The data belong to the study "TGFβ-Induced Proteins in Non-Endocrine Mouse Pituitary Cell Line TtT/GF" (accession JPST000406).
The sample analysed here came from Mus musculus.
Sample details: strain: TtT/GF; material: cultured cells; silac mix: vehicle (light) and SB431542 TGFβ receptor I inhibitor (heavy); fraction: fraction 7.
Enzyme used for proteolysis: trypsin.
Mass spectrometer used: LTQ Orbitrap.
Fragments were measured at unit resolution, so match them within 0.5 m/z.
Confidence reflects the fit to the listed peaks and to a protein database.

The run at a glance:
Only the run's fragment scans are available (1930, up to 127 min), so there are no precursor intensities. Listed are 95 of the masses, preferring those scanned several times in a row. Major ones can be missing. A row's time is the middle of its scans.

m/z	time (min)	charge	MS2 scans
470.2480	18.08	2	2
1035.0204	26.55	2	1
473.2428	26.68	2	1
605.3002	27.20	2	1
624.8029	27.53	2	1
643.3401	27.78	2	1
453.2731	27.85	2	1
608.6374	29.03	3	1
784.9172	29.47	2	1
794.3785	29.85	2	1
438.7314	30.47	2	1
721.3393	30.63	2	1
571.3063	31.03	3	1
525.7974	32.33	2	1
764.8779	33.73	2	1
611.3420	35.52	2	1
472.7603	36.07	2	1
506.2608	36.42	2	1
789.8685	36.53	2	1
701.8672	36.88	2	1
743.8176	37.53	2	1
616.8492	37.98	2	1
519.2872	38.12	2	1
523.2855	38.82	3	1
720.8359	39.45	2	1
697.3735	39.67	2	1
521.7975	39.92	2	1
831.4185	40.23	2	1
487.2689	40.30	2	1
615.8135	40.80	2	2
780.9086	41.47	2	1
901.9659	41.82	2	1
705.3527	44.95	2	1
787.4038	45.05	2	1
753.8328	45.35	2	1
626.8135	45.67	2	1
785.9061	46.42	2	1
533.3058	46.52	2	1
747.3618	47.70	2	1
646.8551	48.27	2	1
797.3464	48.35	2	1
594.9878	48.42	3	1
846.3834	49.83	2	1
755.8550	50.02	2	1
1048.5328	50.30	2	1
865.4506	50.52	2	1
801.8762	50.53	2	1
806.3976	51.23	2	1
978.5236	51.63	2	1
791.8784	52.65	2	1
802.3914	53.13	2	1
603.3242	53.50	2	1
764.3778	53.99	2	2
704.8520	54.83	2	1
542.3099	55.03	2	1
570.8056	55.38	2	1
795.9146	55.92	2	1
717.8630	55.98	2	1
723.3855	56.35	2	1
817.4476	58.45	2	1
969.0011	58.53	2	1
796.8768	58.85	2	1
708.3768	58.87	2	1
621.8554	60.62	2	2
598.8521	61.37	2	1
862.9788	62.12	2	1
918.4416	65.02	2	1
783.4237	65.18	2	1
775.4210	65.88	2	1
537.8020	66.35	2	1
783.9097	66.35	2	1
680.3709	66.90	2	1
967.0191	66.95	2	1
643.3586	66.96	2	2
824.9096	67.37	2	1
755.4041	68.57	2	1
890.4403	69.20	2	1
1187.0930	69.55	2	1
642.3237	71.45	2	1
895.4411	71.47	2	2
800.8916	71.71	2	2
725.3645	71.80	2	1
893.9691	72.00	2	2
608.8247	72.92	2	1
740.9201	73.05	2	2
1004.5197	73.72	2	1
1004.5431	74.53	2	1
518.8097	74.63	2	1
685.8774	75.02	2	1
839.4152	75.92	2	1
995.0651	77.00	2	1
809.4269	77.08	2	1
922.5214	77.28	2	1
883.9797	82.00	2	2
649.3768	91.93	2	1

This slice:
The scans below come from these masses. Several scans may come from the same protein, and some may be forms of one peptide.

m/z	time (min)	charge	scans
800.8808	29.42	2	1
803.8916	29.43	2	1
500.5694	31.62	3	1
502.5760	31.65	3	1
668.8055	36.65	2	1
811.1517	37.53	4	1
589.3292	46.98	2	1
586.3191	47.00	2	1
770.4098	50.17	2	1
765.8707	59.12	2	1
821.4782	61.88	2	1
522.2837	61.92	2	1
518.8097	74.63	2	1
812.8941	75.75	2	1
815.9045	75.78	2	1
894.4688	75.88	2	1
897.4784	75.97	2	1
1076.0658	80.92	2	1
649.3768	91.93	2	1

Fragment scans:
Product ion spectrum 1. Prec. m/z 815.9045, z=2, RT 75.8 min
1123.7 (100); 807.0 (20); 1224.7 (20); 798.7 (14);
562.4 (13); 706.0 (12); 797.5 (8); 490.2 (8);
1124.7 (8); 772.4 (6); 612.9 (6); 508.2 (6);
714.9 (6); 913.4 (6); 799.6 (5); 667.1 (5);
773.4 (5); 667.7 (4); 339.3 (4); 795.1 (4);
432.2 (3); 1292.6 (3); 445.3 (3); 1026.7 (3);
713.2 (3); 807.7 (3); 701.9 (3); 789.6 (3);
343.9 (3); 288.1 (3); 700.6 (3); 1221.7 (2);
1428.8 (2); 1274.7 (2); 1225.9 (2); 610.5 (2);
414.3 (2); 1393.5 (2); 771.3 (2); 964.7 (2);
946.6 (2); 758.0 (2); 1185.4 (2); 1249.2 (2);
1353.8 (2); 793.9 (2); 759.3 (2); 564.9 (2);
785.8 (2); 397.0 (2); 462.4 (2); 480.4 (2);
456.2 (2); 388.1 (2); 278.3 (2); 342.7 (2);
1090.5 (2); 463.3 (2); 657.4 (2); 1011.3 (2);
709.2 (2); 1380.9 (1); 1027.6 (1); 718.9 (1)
Sequence: AMGFTPLDMGSLASAR(+6.02) 99%
Peaks accounted for: 1123.7: y11, 807.0: precursor-H2O²⁺, 1224.7: y12, 798.7: y8, 562.4: y11²⁺, 706.0: y14-H2O²⁺, 490.2: b5-H2O, 1124.7: y11 isotope, 612.9: y12²⁺, 508.2: b5, 714.9: y14²⁺, 913.4: y9, 799.6: y8 isotope, 667.7: y7, 339.3: y3, 1292.6: b13, 1026.7: y10, 1221.7: b12, 1428.8: y14, 1274.7: b13-H2O, 610.5: y6, 946.6: b9-H2O, 1027.6: y10 isotope

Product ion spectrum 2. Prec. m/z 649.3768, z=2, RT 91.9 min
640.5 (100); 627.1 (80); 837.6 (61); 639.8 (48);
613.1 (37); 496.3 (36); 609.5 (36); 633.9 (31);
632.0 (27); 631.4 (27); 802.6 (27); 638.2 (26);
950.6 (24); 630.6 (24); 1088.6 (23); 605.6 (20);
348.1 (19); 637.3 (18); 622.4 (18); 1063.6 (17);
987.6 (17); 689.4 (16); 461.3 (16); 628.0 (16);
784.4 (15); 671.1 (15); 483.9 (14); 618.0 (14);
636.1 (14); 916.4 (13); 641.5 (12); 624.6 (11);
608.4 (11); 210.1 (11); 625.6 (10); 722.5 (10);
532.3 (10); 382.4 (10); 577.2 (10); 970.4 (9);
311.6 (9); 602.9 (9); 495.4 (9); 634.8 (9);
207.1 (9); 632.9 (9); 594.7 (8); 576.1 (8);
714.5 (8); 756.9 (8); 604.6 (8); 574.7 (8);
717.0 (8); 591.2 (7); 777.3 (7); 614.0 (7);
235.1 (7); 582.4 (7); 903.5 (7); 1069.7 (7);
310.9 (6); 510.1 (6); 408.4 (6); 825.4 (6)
Sequence: SFLLDLLNATGK(+6.02) 99%
Peaks accounted for: 640.5: precursor-H2O²⁺, 837.6: y8, 496.3: y5, 609.5: y6, 802.6: b7, 950.6: y9, 1088.6: b10, 348.1: b3, 1063.6: y10, 987.6: b9, 689.4: b6, 461.3: b4, 784.4: b7-H2O, 916.4: b8, 210.1: y2, 722.5: y7, 532.3: y10²⁺, 382.4: y4, 207.1: a2, 576.1: b5, 235.1: b2

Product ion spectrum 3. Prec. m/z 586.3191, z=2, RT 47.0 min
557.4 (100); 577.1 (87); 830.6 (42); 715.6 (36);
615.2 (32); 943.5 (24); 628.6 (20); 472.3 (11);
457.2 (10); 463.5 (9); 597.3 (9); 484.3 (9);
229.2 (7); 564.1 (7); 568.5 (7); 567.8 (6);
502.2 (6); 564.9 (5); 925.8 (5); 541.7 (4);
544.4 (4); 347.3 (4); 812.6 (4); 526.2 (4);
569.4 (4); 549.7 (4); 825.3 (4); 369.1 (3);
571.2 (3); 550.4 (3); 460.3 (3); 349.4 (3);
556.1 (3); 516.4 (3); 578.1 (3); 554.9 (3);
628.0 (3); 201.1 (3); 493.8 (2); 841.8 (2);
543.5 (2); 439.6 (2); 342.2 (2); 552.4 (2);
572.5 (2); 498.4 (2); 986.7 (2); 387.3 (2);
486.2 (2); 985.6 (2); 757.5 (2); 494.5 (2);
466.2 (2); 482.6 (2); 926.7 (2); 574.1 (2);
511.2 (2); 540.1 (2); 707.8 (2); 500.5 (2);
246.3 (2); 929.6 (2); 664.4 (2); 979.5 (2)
Sequence: LDIDSAPITAR 99%
Peaks accounted for: 557.4: y5, 577.1: precursor-H2O²⁺, 830.6: y8, 715.6: y7, 615.2: b6, 943.5: y9, 628.6: y6, 472.3: y9²⁺, 457.2: b4, 463.5: y9-H2O²⁺, 597.3: b6-H2O, 544.4: b5, 347.3: y3, 812.6: y8-H2O, 526.2: b5-H2O, 460.3: y4, 516.4: a5, 201.1: a2, 342.2: b3

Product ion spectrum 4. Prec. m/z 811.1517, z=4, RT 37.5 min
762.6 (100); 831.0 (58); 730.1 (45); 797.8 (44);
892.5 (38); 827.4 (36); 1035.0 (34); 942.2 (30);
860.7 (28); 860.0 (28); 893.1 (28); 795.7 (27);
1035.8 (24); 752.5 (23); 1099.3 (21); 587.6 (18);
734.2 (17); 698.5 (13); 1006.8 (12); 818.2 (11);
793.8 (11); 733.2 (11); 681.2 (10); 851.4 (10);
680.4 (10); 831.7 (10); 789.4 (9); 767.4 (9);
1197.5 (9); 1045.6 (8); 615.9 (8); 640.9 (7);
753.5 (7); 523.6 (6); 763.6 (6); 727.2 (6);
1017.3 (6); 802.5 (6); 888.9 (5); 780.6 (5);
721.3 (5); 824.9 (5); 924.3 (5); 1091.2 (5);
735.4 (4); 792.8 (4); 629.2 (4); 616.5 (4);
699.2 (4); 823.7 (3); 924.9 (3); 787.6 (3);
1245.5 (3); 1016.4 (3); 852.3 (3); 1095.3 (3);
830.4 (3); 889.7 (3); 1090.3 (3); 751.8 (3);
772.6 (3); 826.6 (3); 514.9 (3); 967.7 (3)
Sequence: R(+6.02)PQYSNPPVQGEVMEGADNQGAGEQGR(+6.02)PVR(+6.02) 90%
Peaks accounted for: 762.6: y15²⁺, 831.0: y24³⁺, 730.1: b13²⁺, 892.5: y17²⁺, 827.4: y16²⁺, 1035.0: y20²⁺, 942.2: y18²⁺, 860.0: b15²⁺, 795.7: b14²⁺, 752.5: b6, 1099.3: y21²⁺, 587.6: b10²⁺, 734.2: y14²⁺ or b6-H2O, 698.5: y13²⁺, 1006.8: y19²⁺, 733.2: y21³⁺, 851.4: b15-NH3²⁺ or b15-H2O²⁺, 680.4: b12²⁺, 1197.5: y23²⁺, 1045.6: b9, 753.5: b6 isotope

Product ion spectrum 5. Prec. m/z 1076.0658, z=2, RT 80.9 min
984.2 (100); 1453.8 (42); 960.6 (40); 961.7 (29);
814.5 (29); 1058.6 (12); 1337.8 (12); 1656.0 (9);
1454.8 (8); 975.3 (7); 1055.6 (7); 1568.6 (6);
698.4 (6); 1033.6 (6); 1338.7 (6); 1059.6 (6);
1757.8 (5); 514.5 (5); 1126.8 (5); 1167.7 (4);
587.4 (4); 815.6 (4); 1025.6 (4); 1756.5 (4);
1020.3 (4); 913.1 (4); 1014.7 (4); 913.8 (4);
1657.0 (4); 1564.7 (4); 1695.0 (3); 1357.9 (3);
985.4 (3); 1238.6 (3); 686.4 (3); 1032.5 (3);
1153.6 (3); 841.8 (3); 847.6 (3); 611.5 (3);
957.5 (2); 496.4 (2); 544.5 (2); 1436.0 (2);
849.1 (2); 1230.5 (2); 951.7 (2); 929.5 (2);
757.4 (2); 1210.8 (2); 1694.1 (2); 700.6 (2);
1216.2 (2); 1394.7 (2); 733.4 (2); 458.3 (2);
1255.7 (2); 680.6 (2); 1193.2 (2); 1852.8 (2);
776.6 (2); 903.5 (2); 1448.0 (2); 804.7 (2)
Sequence: LAPITSDPTEAAAVGAVEASFK(+6.02) 99%
Peaks accounted for: 984.2: y20²⁺, 1453.8: y15, 814.5: y8, 1337.8: b14, 1656.0: y17, 1454.8: y15 isotope, 1055.6: y11, 698.4: b7, 1126.8: y12, 1167.7: b12, 587.4: y5, 815.6: y8 isotope, 1025.6: b10, 913.8: y9, 1657.0: y17 isotope, 1564.7: b17, 686.4: y6, 496.4: b5, 1436.0: y15-H2O, 757.4: y7, 1394.7: b15, 458.3: y4

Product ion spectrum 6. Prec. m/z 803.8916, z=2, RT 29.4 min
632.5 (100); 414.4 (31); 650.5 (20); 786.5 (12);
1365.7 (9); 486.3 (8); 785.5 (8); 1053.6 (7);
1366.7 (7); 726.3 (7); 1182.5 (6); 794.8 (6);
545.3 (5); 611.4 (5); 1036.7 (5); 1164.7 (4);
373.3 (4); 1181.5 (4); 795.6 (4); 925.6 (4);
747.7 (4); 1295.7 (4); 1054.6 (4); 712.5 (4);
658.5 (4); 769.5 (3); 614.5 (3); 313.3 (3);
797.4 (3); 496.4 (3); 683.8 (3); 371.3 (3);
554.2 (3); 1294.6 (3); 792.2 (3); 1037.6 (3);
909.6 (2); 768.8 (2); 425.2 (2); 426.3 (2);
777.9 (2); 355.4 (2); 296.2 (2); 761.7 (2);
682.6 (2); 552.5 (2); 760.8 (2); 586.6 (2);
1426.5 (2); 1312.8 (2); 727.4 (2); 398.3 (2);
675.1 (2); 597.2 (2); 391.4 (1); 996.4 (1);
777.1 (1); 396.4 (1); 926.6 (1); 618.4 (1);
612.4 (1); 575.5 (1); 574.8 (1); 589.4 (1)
Sequence: IQALQQQADDAEDR(+6.02) 99%
Peaks accounted for: 1365.7: y12, 1053.6: y9, 1366.7: y12 isotope, 726.3: y6, 1182.5: b11, 611.4: y5, 1181.5: y10, 925.6: y8, 1054.6: y9 isotope, 313.3: b3, 797.4: y7, 496.4: y4, 554.2: b5, 425.2: y3, 727.4: y6 isotope, 926.6: y8 isotope, 612.4: y5 isotope

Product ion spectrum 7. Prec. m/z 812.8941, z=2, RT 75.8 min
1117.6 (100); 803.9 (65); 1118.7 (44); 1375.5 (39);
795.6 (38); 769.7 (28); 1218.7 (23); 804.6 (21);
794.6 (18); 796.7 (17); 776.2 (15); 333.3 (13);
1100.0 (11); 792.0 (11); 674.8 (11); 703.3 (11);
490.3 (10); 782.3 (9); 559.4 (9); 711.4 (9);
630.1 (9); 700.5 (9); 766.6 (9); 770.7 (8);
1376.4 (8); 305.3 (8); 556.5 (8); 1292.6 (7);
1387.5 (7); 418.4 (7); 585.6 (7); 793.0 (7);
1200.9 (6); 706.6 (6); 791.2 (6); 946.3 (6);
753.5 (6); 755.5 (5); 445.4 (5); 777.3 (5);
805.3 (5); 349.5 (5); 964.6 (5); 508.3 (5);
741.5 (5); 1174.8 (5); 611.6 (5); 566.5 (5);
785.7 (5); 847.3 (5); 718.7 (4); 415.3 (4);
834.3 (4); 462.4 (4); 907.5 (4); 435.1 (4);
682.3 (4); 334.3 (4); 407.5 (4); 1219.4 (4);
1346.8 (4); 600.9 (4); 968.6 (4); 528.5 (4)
Against scan 1, this peptide measures about 6.02 Da lighter. Recurring here: scan 1's b5 and b13. Shifted by that mass, divided by the ion's charge: scan 1's y3 to 333.3, y9 to 907.5, y11 to 1117.6, y11²⁺ to 559.4, y12 to 1218.7.
Sequence: AMGFTPLDMGSLASAR 99%
Peaks accounted for: 1117.6: y11, 803.9: precursor-H2O²⁺, 1118.7: y11 isotope, 1218.7: y12, 333.3: y3, 490.3: b5-H2O, 559.4: y11²⁺, 700.5: b7-H2O, 1292.6: b13, 964.6: b9, 508.3: b5, 907.5: y9

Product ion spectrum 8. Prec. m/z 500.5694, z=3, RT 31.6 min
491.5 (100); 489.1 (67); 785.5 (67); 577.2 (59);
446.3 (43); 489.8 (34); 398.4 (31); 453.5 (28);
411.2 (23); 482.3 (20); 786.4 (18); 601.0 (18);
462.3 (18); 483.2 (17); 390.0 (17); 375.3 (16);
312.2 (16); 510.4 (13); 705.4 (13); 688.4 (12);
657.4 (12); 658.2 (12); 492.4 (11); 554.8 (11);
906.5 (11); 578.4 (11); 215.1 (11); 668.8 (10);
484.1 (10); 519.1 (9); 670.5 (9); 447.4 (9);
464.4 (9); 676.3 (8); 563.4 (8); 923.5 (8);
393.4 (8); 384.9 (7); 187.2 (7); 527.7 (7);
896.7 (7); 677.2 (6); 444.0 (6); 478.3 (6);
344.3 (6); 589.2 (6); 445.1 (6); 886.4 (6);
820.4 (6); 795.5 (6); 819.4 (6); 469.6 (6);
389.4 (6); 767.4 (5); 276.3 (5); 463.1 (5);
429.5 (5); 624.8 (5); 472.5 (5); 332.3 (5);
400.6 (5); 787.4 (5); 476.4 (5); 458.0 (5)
Sequence: WLHNEDQMAVEK 99%
Peaks accounted for: 577.2: y5, 446.3: y4, 398.4: b6²⁺, 601.0: y10²⁺, 462.3: b7²⁺, 375.3: y3, 705.4: y6, 657.4: y11²⁺, 578.4: y5 isotope, 447.4: y4 isotope, 563.4: b9²⁺, 923.5: b7, 527.7: b8²⁺, 820.4: y7, 795.5: b6

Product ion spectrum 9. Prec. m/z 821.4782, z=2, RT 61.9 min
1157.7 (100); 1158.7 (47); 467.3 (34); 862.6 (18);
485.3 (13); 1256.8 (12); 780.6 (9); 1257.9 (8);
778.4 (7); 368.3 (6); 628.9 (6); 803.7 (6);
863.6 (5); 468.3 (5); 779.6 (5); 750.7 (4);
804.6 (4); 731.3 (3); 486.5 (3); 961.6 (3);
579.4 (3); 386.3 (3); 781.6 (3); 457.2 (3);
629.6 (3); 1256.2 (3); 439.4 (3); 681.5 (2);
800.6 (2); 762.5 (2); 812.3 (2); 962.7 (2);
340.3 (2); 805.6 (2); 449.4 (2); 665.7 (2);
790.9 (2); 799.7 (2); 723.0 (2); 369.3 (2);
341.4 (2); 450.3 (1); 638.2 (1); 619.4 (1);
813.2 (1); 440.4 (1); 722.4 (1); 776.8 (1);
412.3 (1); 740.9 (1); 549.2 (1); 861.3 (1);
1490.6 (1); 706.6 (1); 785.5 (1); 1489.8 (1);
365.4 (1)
Sequence: GTAGVVPVVPGEVEVVK(+6.02) 90%
Peaks accounted for: 1157.7: y11, 1158.7: y11 isotope, 467.3: b6-H2O, 862.6: y8, 485.3: b6, 1256.8: y12, 780.6: b9, 1257.9: y12 isotope, 368.3: b5-H2O, 628.9: y12²⁺, 863.6: y8 isotope, 486.5: b6 isotope, 961.6: y9, 579.4: y5, 386.3: b5, 781.6: b9 isotope, 457.2: a6, 681.5: b8, 762.5: b9-H2O, 962.7: y9 isotope, 369.3: b5-H2O isotope, 1489.8: b16

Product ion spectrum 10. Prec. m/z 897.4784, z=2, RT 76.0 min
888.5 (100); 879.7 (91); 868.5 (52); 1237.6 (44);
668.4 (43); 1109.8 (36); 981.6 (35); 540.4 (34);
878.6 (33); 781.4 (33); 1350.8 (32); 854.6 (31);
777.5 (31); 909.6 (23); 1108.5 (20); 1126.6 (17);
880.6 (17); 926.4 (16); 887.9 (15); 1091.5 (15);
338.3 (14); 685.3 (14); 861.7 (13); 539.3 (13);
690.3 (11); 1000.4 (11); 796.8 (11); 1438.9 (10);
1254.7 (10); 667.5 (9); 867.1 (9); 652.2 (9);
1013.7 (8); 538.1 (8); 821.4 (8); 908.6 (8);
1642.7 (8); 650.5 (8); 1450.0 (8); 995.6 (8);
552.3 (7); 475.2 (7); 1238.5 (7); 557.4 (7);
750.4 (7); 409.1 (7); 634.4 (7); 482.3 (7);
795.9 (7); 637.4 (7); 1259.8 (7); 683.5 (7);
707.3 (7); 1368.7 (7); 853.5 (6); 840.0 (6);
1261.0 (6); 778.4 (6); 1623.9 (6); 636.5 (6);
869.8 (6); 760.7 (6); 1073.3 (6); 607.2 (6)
Sequence: QTDVLQQLSIQMANAK(+6.02) 99%
Peaks accounted for: 888.5: precursor-H2O²⁺, 868.5: y8, 1237.6: y11, 668.4: y6, 1109.8: y10, 981.6: y9, 540.4: y5, 781.4: y7, 1350.8: y12, 909.6: b8-NH3, 1108.5: b10-H2O, 1126.6: b10, 926.4: b8, 1091.5: y10-H2O, 338.3: y3, 685.3: b6, 539.3: b5-H2O, 1438.9: b13-H2O, 1254.7: b11, 667.5: b6-H2O, 1013.7: b9, 908.6: b8-H2O, 650.5: y6-H2O, 1450.0: y13, 995.6: b9-H2O, 1238.5: y11 isotope, 557.4: b5, 409.1: y4, 482.3: y9-H2O²⁺, 1368.7: b12-NH3, 1623.9: b15-H2O

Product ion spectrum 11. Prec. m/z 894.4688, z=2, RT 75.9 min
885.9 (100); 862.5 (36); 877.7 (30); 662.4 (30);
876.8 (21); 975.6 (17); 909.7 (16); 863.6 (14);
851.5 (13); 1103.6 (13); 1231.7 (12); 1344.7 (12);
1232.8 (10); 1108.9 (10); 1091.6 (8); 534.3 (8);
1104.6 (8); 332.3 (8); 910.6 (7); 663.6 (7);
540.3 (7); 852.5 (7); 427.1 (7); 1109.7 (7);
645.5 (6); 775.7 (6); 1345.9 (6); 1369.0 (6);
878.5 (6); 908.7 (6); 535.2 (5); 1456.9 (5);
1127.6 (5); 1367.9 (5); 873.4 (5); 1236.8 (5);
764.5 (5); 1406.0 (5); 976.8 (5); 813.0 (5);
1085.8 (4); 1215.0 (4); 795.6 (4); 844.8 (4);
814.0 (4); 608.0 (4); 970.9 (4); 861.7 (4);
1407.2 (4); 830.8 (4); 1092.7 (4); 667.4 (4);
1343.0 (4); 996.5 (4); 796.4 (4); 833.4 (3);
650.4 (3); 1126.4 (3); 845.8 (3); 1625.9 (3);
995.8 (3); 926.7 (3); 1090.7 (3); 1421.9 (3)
Against scan 10, the neutral mass is about 6.02 Da lighter. Recurring here: that scan's b8. Moved by the same mass: scan 10's y3 to 332.3, y5 to 534.3, y6 to 662.4, y8 to 862.5, y9 to 975.6.
Sequence: QTDVLQQLSIQMANAK 99%
Peaks accounted for: 885.9: precursor-H2O²⁺, 862.5: y8, 662.4: y6, 975.6: y9, 863.6: y8 isotope, 1103.6: y10, 1231.7: y11, 1344.7: y12, 1232.8: y11 isotope, 534.3: y5, 1104.6: y10 isotope, 332.3: y3, 540.3: b5-NH3, 427.1: b4-NH3, 1456.9: b13, 1236.8: b11-H2O, 667.4: b6-H2O, 996.5: b9-NH3, 926.7: b8

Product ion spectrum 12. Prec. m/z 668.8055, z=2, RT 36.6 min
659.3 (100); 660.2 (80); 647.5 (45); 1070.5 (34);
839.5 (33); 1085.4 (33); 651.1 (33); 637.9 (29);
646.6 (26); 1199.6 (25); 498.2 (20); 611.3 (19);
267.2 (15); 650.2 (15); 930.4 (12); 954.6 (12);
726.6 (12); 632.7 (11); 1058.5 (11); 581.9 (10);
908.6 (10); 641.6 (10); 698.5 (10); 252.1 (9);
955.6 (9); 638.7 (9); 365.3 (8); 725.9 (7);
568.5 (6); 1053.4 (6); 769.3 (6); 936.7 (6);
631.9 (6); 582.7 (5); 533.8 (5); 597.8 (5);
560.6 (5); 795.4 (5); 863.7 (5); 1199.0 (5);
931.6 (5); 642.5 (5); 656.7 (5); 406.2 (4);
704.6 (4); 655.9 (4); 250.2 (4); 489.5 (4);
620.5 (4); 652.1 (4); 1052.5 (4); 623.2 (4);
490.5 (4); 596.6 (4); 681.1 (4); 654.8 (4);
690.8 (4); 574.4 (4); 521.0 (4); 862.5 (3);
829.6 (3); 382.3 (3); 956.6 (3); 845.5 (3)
Sequence: HNMDIGTWDNK(+6.02) 99%
Peaks accounted for: 1070.5: b9, 839.5: y7, 1085.4: y9, 1199.6: y10, 498.2: b4, 611.3: b5, 267.2: y2, 650.2: b6-H2O, 954.6: y8, 252.1: b2, 955.6: y8 isotope, 1053.4: b9-NH3, 769.3: b7, 250.2: y2-NH3, 1052.5: b9-H2O, 382.3: y3

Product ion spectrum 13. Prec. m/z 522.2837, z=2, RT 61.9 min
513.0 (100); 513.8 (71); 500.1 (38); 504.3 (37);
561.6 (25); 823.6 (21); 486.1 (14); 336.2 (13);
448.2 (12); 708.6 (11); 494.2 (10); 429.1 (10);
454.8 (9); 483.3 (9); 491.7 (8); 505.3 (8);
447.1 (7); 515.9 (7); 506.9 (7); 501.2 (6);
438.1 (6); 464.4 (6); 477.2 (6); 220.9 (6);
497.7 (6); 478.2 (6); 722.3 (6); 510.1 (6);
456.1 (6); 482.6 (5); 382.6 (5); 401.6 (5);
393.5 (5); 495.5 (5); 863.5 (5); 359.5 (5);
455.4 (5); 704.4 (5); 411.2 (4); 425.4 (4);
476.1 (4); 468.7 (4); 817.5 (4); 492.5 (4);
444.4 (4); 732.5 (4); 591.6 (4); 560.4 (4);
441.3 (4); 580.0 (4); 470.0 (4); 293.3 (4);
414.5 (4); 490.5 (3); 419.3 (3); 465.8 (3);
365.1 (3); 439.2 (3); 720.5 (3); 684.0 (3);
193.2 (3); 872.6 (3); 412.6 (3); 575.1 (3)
Sequence: GYDFPAVLR(+6.02) 99%
Peaks accounted for: 513.0: precursor-H2O²⁺, 561.6: y5, 823.6: y7, 336.2: b3, 708.6: y6, 494.2: y8²⁺, 483.3: b4, 464.4: y4, 393.5: y3, 863.5: b8, 732.5: b7-H2O, 193.2: a2

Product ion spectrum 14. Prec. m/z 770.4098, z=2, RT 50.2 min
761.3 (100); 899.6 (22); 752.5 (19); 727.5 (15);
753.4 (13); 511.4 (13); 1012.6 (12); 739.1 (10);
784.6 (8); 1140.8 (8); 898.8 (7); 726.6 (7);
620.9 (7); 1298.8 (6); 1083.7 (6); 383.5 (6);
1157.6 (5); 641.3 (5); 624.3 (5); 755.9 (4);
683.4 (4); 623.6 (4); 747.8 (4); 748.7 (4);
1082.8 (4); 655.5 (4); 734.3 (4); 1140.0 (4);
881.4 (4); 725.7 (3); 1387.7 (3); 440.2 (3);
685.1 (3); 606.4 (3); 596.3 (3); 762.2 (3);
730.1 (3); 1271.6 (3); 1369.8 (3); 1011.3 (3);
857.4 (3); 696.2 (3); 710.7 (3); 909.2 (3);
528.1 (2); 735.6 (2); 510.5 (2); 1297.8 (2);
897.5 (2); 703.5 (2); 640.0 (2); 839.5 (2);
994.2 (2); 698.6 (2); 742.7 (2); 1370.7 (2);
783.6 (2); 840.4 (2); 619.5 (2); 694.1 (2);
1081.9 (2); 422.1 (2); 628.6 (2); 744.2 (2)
Sequence: QLSQALDTSNVMVK(+6.02) 99%
Peaks accounted for: 761.3: precursor-H2O²⁺, 899.6: y8, 511.4: b5-NH3, 1012.6: y9, 784.6: y7, 1140.8: b11-NH3, 1298.8: y12, 1083.7: y10, 383.5: y3, 1157.6: b11, 683.4: y6, 623.6: b6-H2O, 1387.7: b13, 440.2: b4-NH3, 606.4: y11²⁺, 596.3: y5, 1271.6: b12-NH3, 1369.8: b13-H2O, 857.4: b8, 510.5: b5-H2O, 839.5: b8-H2O

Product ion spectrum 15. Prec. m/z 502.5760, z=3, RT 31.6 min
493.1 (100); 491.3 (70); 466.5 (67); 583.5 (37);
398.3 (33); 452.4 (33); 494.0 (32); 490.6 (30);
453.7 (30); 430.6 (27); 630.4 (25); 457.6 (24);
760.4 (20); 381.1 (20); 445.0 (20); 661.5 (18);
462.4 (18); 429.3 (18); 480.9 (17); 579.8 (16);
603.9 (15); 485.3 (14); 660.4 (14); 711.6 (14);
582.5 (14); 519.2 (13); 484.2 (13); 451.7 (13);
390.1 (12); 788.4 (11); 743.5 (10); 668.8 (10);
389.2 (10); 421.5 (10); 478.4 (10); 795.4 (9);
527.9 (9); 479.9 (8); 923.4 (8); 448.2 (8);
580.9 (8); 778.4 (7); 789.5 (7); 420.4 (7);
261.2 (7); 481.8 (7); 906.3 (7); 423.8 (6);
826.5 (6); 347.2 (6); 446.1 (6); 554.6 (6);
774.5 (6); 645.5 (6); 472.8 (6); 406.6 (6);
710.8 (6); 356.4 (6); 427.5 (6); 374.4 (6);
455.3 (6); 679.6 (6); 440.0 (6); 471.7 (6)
Compared with scan 8, the neutral mass is about 6.02 Da heavier. The peaks in common include scan 8's b6, b6²⁺, b7, b7²⁺ and b8²⁺. Moved by the same mass, divided by the ion's charge: scan 8's y4 to 452.4, y5 to 583.5, y6 to 711.6, y7 to 826.5, y11²⁺ to 660.4.
Sequence: WLHNEDQMAVEK(+6.02) 99%
Peaks accounted for: 583.5: y5, 398.3: b6²⁺, 452.4: y4, 462.4: b7²⁺, 603.9: y10²⁺ or b10-H2O²⁺, 660.4: y11²⁺, 711.6: y6, 478.4: y8²⁺, 795.4: b6, 527.9: b8²⁺, 923.4: b7, 778.4: b6-NH3, 826.5: y7, 356.4: y6²⁺

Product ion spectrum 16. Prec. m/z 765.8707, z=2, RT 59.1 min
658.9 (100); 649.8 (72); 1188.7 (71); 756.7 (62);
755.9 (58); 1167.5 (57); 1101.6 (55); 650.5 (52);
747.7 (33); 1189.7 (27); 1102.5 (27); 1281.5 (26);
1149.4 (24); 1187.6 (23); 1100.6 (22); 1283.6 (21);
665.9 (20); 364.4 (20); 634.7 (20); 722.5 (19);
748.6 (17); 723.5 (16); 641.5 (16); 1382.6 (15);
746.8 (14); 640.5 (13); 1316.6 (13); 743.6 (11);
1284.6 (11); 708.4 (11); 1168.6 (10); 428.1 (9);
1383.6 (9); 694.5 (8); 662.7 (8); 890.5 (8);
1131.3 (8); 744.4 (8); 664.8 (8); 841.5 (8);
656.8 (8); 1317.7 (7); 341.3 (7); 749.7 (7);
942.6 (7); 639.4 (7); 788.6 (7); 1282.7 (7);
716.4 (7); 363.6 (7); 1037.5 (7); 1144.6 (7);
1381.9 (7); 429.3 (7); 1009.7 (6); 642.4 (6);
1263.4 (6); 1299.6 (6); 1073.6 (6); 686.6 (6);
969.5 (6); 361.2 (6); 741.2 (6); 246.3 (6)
Sequence: VTWDSTFC(+57.02)AVNPK(+6.02) 99%
Peaks accounted for: 756.7: precursor-H2O²⁺, 1167.5: b10, 1281.5: b11, 1149.4: b10-H2O, 665.9: y11²⁺, 364.4: y3, 1168.6: b10 isotope, 694.5: y6, 841.5: y7, 942.6: y8, 1282.7: b11 isotope, 716.4: y12²⁺, 1144.6: y10, 1263.4: b11-H2O, 969.5: a8

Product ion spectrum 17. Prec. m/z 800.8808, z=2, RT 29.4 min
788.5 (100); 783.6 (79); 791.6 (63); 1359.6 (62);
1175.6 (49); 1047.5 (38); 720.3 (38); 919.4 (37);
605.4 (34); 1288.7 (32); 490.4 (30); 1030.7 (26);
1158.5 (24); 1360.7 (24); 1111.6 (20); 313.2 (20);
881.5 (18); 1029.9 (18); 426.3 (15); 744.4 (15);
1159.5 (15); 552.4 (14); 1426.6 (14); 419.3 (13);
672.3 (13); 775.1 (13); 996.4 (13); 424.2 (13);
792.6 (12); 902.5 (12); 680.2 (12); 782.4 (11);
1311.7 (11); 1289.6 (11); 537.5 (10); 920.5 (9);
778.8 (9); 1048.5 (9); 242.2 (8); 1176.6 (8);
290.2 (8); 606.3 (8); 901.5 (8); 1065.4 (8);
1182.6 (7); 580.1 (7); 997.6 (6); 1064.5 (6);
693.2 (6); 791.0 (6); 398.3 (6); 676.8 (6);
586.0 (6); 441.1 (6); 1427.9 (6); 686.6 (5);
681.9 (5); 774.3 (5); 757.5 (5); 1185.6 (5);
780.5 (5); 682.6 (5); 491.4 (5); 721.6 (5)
Relative to scan 6, this peptide measures about 6.02 Da lighter. The peaks in common include scan 6's b3 and b11. Shifted by that mass: scan 6's y3 to 419.3, y4 to 490.4, y5 to 605.4, y6 to 720.3, y8 to 919.4.
Sequence: IQALQQQADDAEDR 99%
Peaks accounted for: 791.6: precursor-H2O²⁺, 1359.6: y12, 1175.6: y10, 1047.5: y9, 720.3: y6, 919.4: y8, 605.4: y5, 1288.7: y11, 490.4: y4, 1158.5: y10-NH3, 1360.7: y12 isotope, 1111.6: b10, 313.2: b3, 881.5: b8, 426.3: b4, 744.4: y13²⁺, 1159.5: y10-NH3 isotope, 1426.6: b13, 419.3: y3, 996.4: b9, 680.2: y12²⁺, 1311.7: b12, 1289.6: y11 isotope, 920.5: y8 isotope, 1048.5: y9 isotope, 242.2: b2, 1176.6: y10 isotope, 290.2: y2, 606.3: y5 isotope, 901.5: y8-H2O, 1182.6: b11, 997.6: b9 isotope, 398.3: a4, 774.3: y7-NH3, 682.6: b6, 491.4: y4 isotope

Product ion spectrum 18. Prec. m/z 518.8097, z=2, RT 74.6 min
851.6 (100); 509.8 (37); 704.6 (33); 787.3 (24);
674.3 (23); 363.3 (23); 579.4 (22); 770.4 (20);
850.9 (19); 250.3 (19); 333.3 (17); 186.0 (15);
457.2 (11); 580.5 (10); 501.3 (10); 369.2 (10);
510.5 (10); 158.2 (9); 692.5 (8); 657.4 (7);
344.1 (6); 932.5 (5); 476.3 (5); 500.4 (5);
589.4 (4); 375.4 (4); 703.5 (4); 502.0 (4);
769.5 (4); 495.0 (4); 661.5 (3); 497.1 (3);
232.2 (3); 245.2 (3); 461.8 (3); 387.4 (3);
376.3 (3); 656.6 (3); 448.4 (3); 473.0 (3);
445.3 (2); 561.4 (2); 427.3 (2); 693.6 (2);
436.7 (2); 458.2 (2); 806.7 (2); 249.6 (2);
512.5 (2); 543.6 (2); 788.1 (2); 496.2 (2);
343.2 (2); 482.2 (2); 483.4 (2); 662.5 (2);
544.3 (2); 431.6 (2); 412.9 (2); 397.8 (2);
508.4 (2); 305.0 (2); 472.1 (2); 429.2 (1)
Sequence: NAFDLLLPK(+6.02) 99%
Peaks accounted for: 851.6: y7, 509.8: precursor-H2O²⁺, 704.6: y6, 787.3: b7, 674.3: b6, 363.3: y3, 770.4: b7-NH3, 250.3: y2, 333.3: b3, 186.0: b2, 158.2: a2, 476.3: y4, 589.4: y5, 769.5: b7-H2O, 232.2: y2-H2O, 461.8: y8²⁺, 561.4: b5, 788.1: b7 isotope

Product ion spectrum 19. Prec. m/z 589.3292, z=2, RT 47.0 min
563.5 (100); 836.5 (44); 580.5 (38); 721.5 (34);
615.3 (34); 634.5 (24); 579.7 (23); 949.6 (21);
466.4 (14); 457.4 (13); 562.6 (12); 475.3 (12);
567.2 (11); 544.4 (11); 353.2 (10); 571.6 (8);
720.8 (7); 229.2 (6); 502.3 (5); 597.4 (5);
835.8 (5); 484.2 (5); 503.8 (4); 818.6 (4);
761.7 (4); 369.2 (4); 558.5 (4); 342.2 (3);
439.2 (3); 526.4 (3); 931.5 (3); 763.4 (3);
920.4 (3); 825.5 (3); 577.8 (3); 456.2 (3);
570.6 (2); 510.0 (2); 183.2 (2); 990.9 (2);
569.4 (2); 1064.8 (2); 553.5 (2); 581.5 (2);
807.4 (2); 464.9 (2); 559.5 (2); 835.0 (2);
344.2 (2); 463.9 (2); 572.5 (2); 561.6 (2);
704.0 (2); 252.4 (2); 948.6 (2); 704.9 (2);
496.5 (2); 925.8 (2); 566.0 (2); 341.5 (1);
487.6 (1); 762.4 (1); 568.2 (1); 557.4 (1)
Compared with scan 3, this peptide measures about 6.02 Da heavier. Recurring here: that scan's b3, b4, b5 and b6. Shifted by that mass: that scan's y3 to 353.2, y4 to 466.4, y5 to 563.5, y6 to 634.5, y7 to 721.5.
Sequence: LDIDSAPITAR(+6.02) 99%
Peaks accounted for: 563.5: y5, 836.5: y8, 580.5: precursor-H2O²⁺, 721.5: y7, 615.3: b6, 634.5: y6, 949.6: y9, 466.4: y4, 457.4: b4, 475.3: y9²⁺, 544.4: b5, 353.2: y3, 229.2: b2, 597.4: b6-H2O, 818.6: y8-H2O, 342.2: b3, 439.2: b4-H2O, 526.4: b5-H2O, 825.5: b8

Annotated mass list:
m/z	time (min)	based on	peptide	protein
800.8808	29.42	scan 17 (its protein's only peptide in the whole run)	IQALQQQADDAEDR	Tpm4 (rests on one peptide)
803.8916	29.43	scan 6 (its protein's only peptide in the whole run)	IQALQQQADDAEDR(+6.02)	Tpm4 (rests on one peptide)
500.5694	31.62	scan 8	WLHNEDQMAVEK	Taldo1
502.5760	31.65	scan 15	WLHNEDQMAVEK(+6.02)	Taldo1
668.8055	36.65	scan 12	HNMDIGTWDNK(+6.02)	Ythdf1 (or a close relative)
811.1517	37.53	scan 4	R(+6.02)PQYSNPPVQGEVMEGADNQGAGEQGR(+6.02)PVR(+6.02)	Ybx1
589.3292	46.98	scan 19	LDIDSAPITAR(+6.02)	Pkm
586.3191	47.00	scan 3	LDIDSAPITAR	Pkm
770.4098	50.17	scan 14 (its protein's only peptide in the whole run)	QLSQALDTSNVMVK(+6.02)	Inf2 (rests on one peptide)
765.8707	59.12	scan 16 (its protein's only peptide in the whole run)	VTWDSTFC(+57.02)AVNPK(+6.02)	Coro1b (rests on one peptide)
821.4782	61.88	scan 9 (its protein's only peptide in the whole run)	GTAGVVPVVPGEVEVVK(+6.02)	Mapk3 (rests on one peptide)
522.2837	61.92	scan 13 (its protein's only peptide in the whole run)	GYDFPAVLR(+6.02)	Ehd2 (rests on one peptide)
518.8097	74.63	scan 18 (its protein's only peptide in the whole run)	NAFDLLLPK(+6.02)	Adsl (rests on one peptide)
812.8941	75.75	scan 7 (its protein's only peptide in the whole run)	AMGFTPLDMGSLASAR	Steap3 (rests on one peptide)
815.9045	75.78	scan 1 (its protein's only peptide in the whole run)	AMGFTPLDMGSLASAR(+6.02)	Steap3 (rests on one peptide)
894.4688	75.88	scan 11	QTDVLQQLSIQMANAK	Dync1h1
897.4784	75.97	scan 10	QTDVLQQLSIQMANAK(+6.02)	Dync1h1
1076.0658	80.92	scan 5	LAPITSDPTEAAAVGAVEASFK(+6.02)	Pkm
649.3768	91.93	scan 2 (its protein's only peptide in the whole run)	SFLLDLLNATGK(+6.02)	D1Pas1 (or a close relative) (rests on one peptide)

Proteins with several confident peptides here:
- Scans 3, 5 and 19: 2 peptides of Pyruvate kinase PKM (Pkm, P52480). These scans cover residues 33-43 and 401-422 of its 531 residues.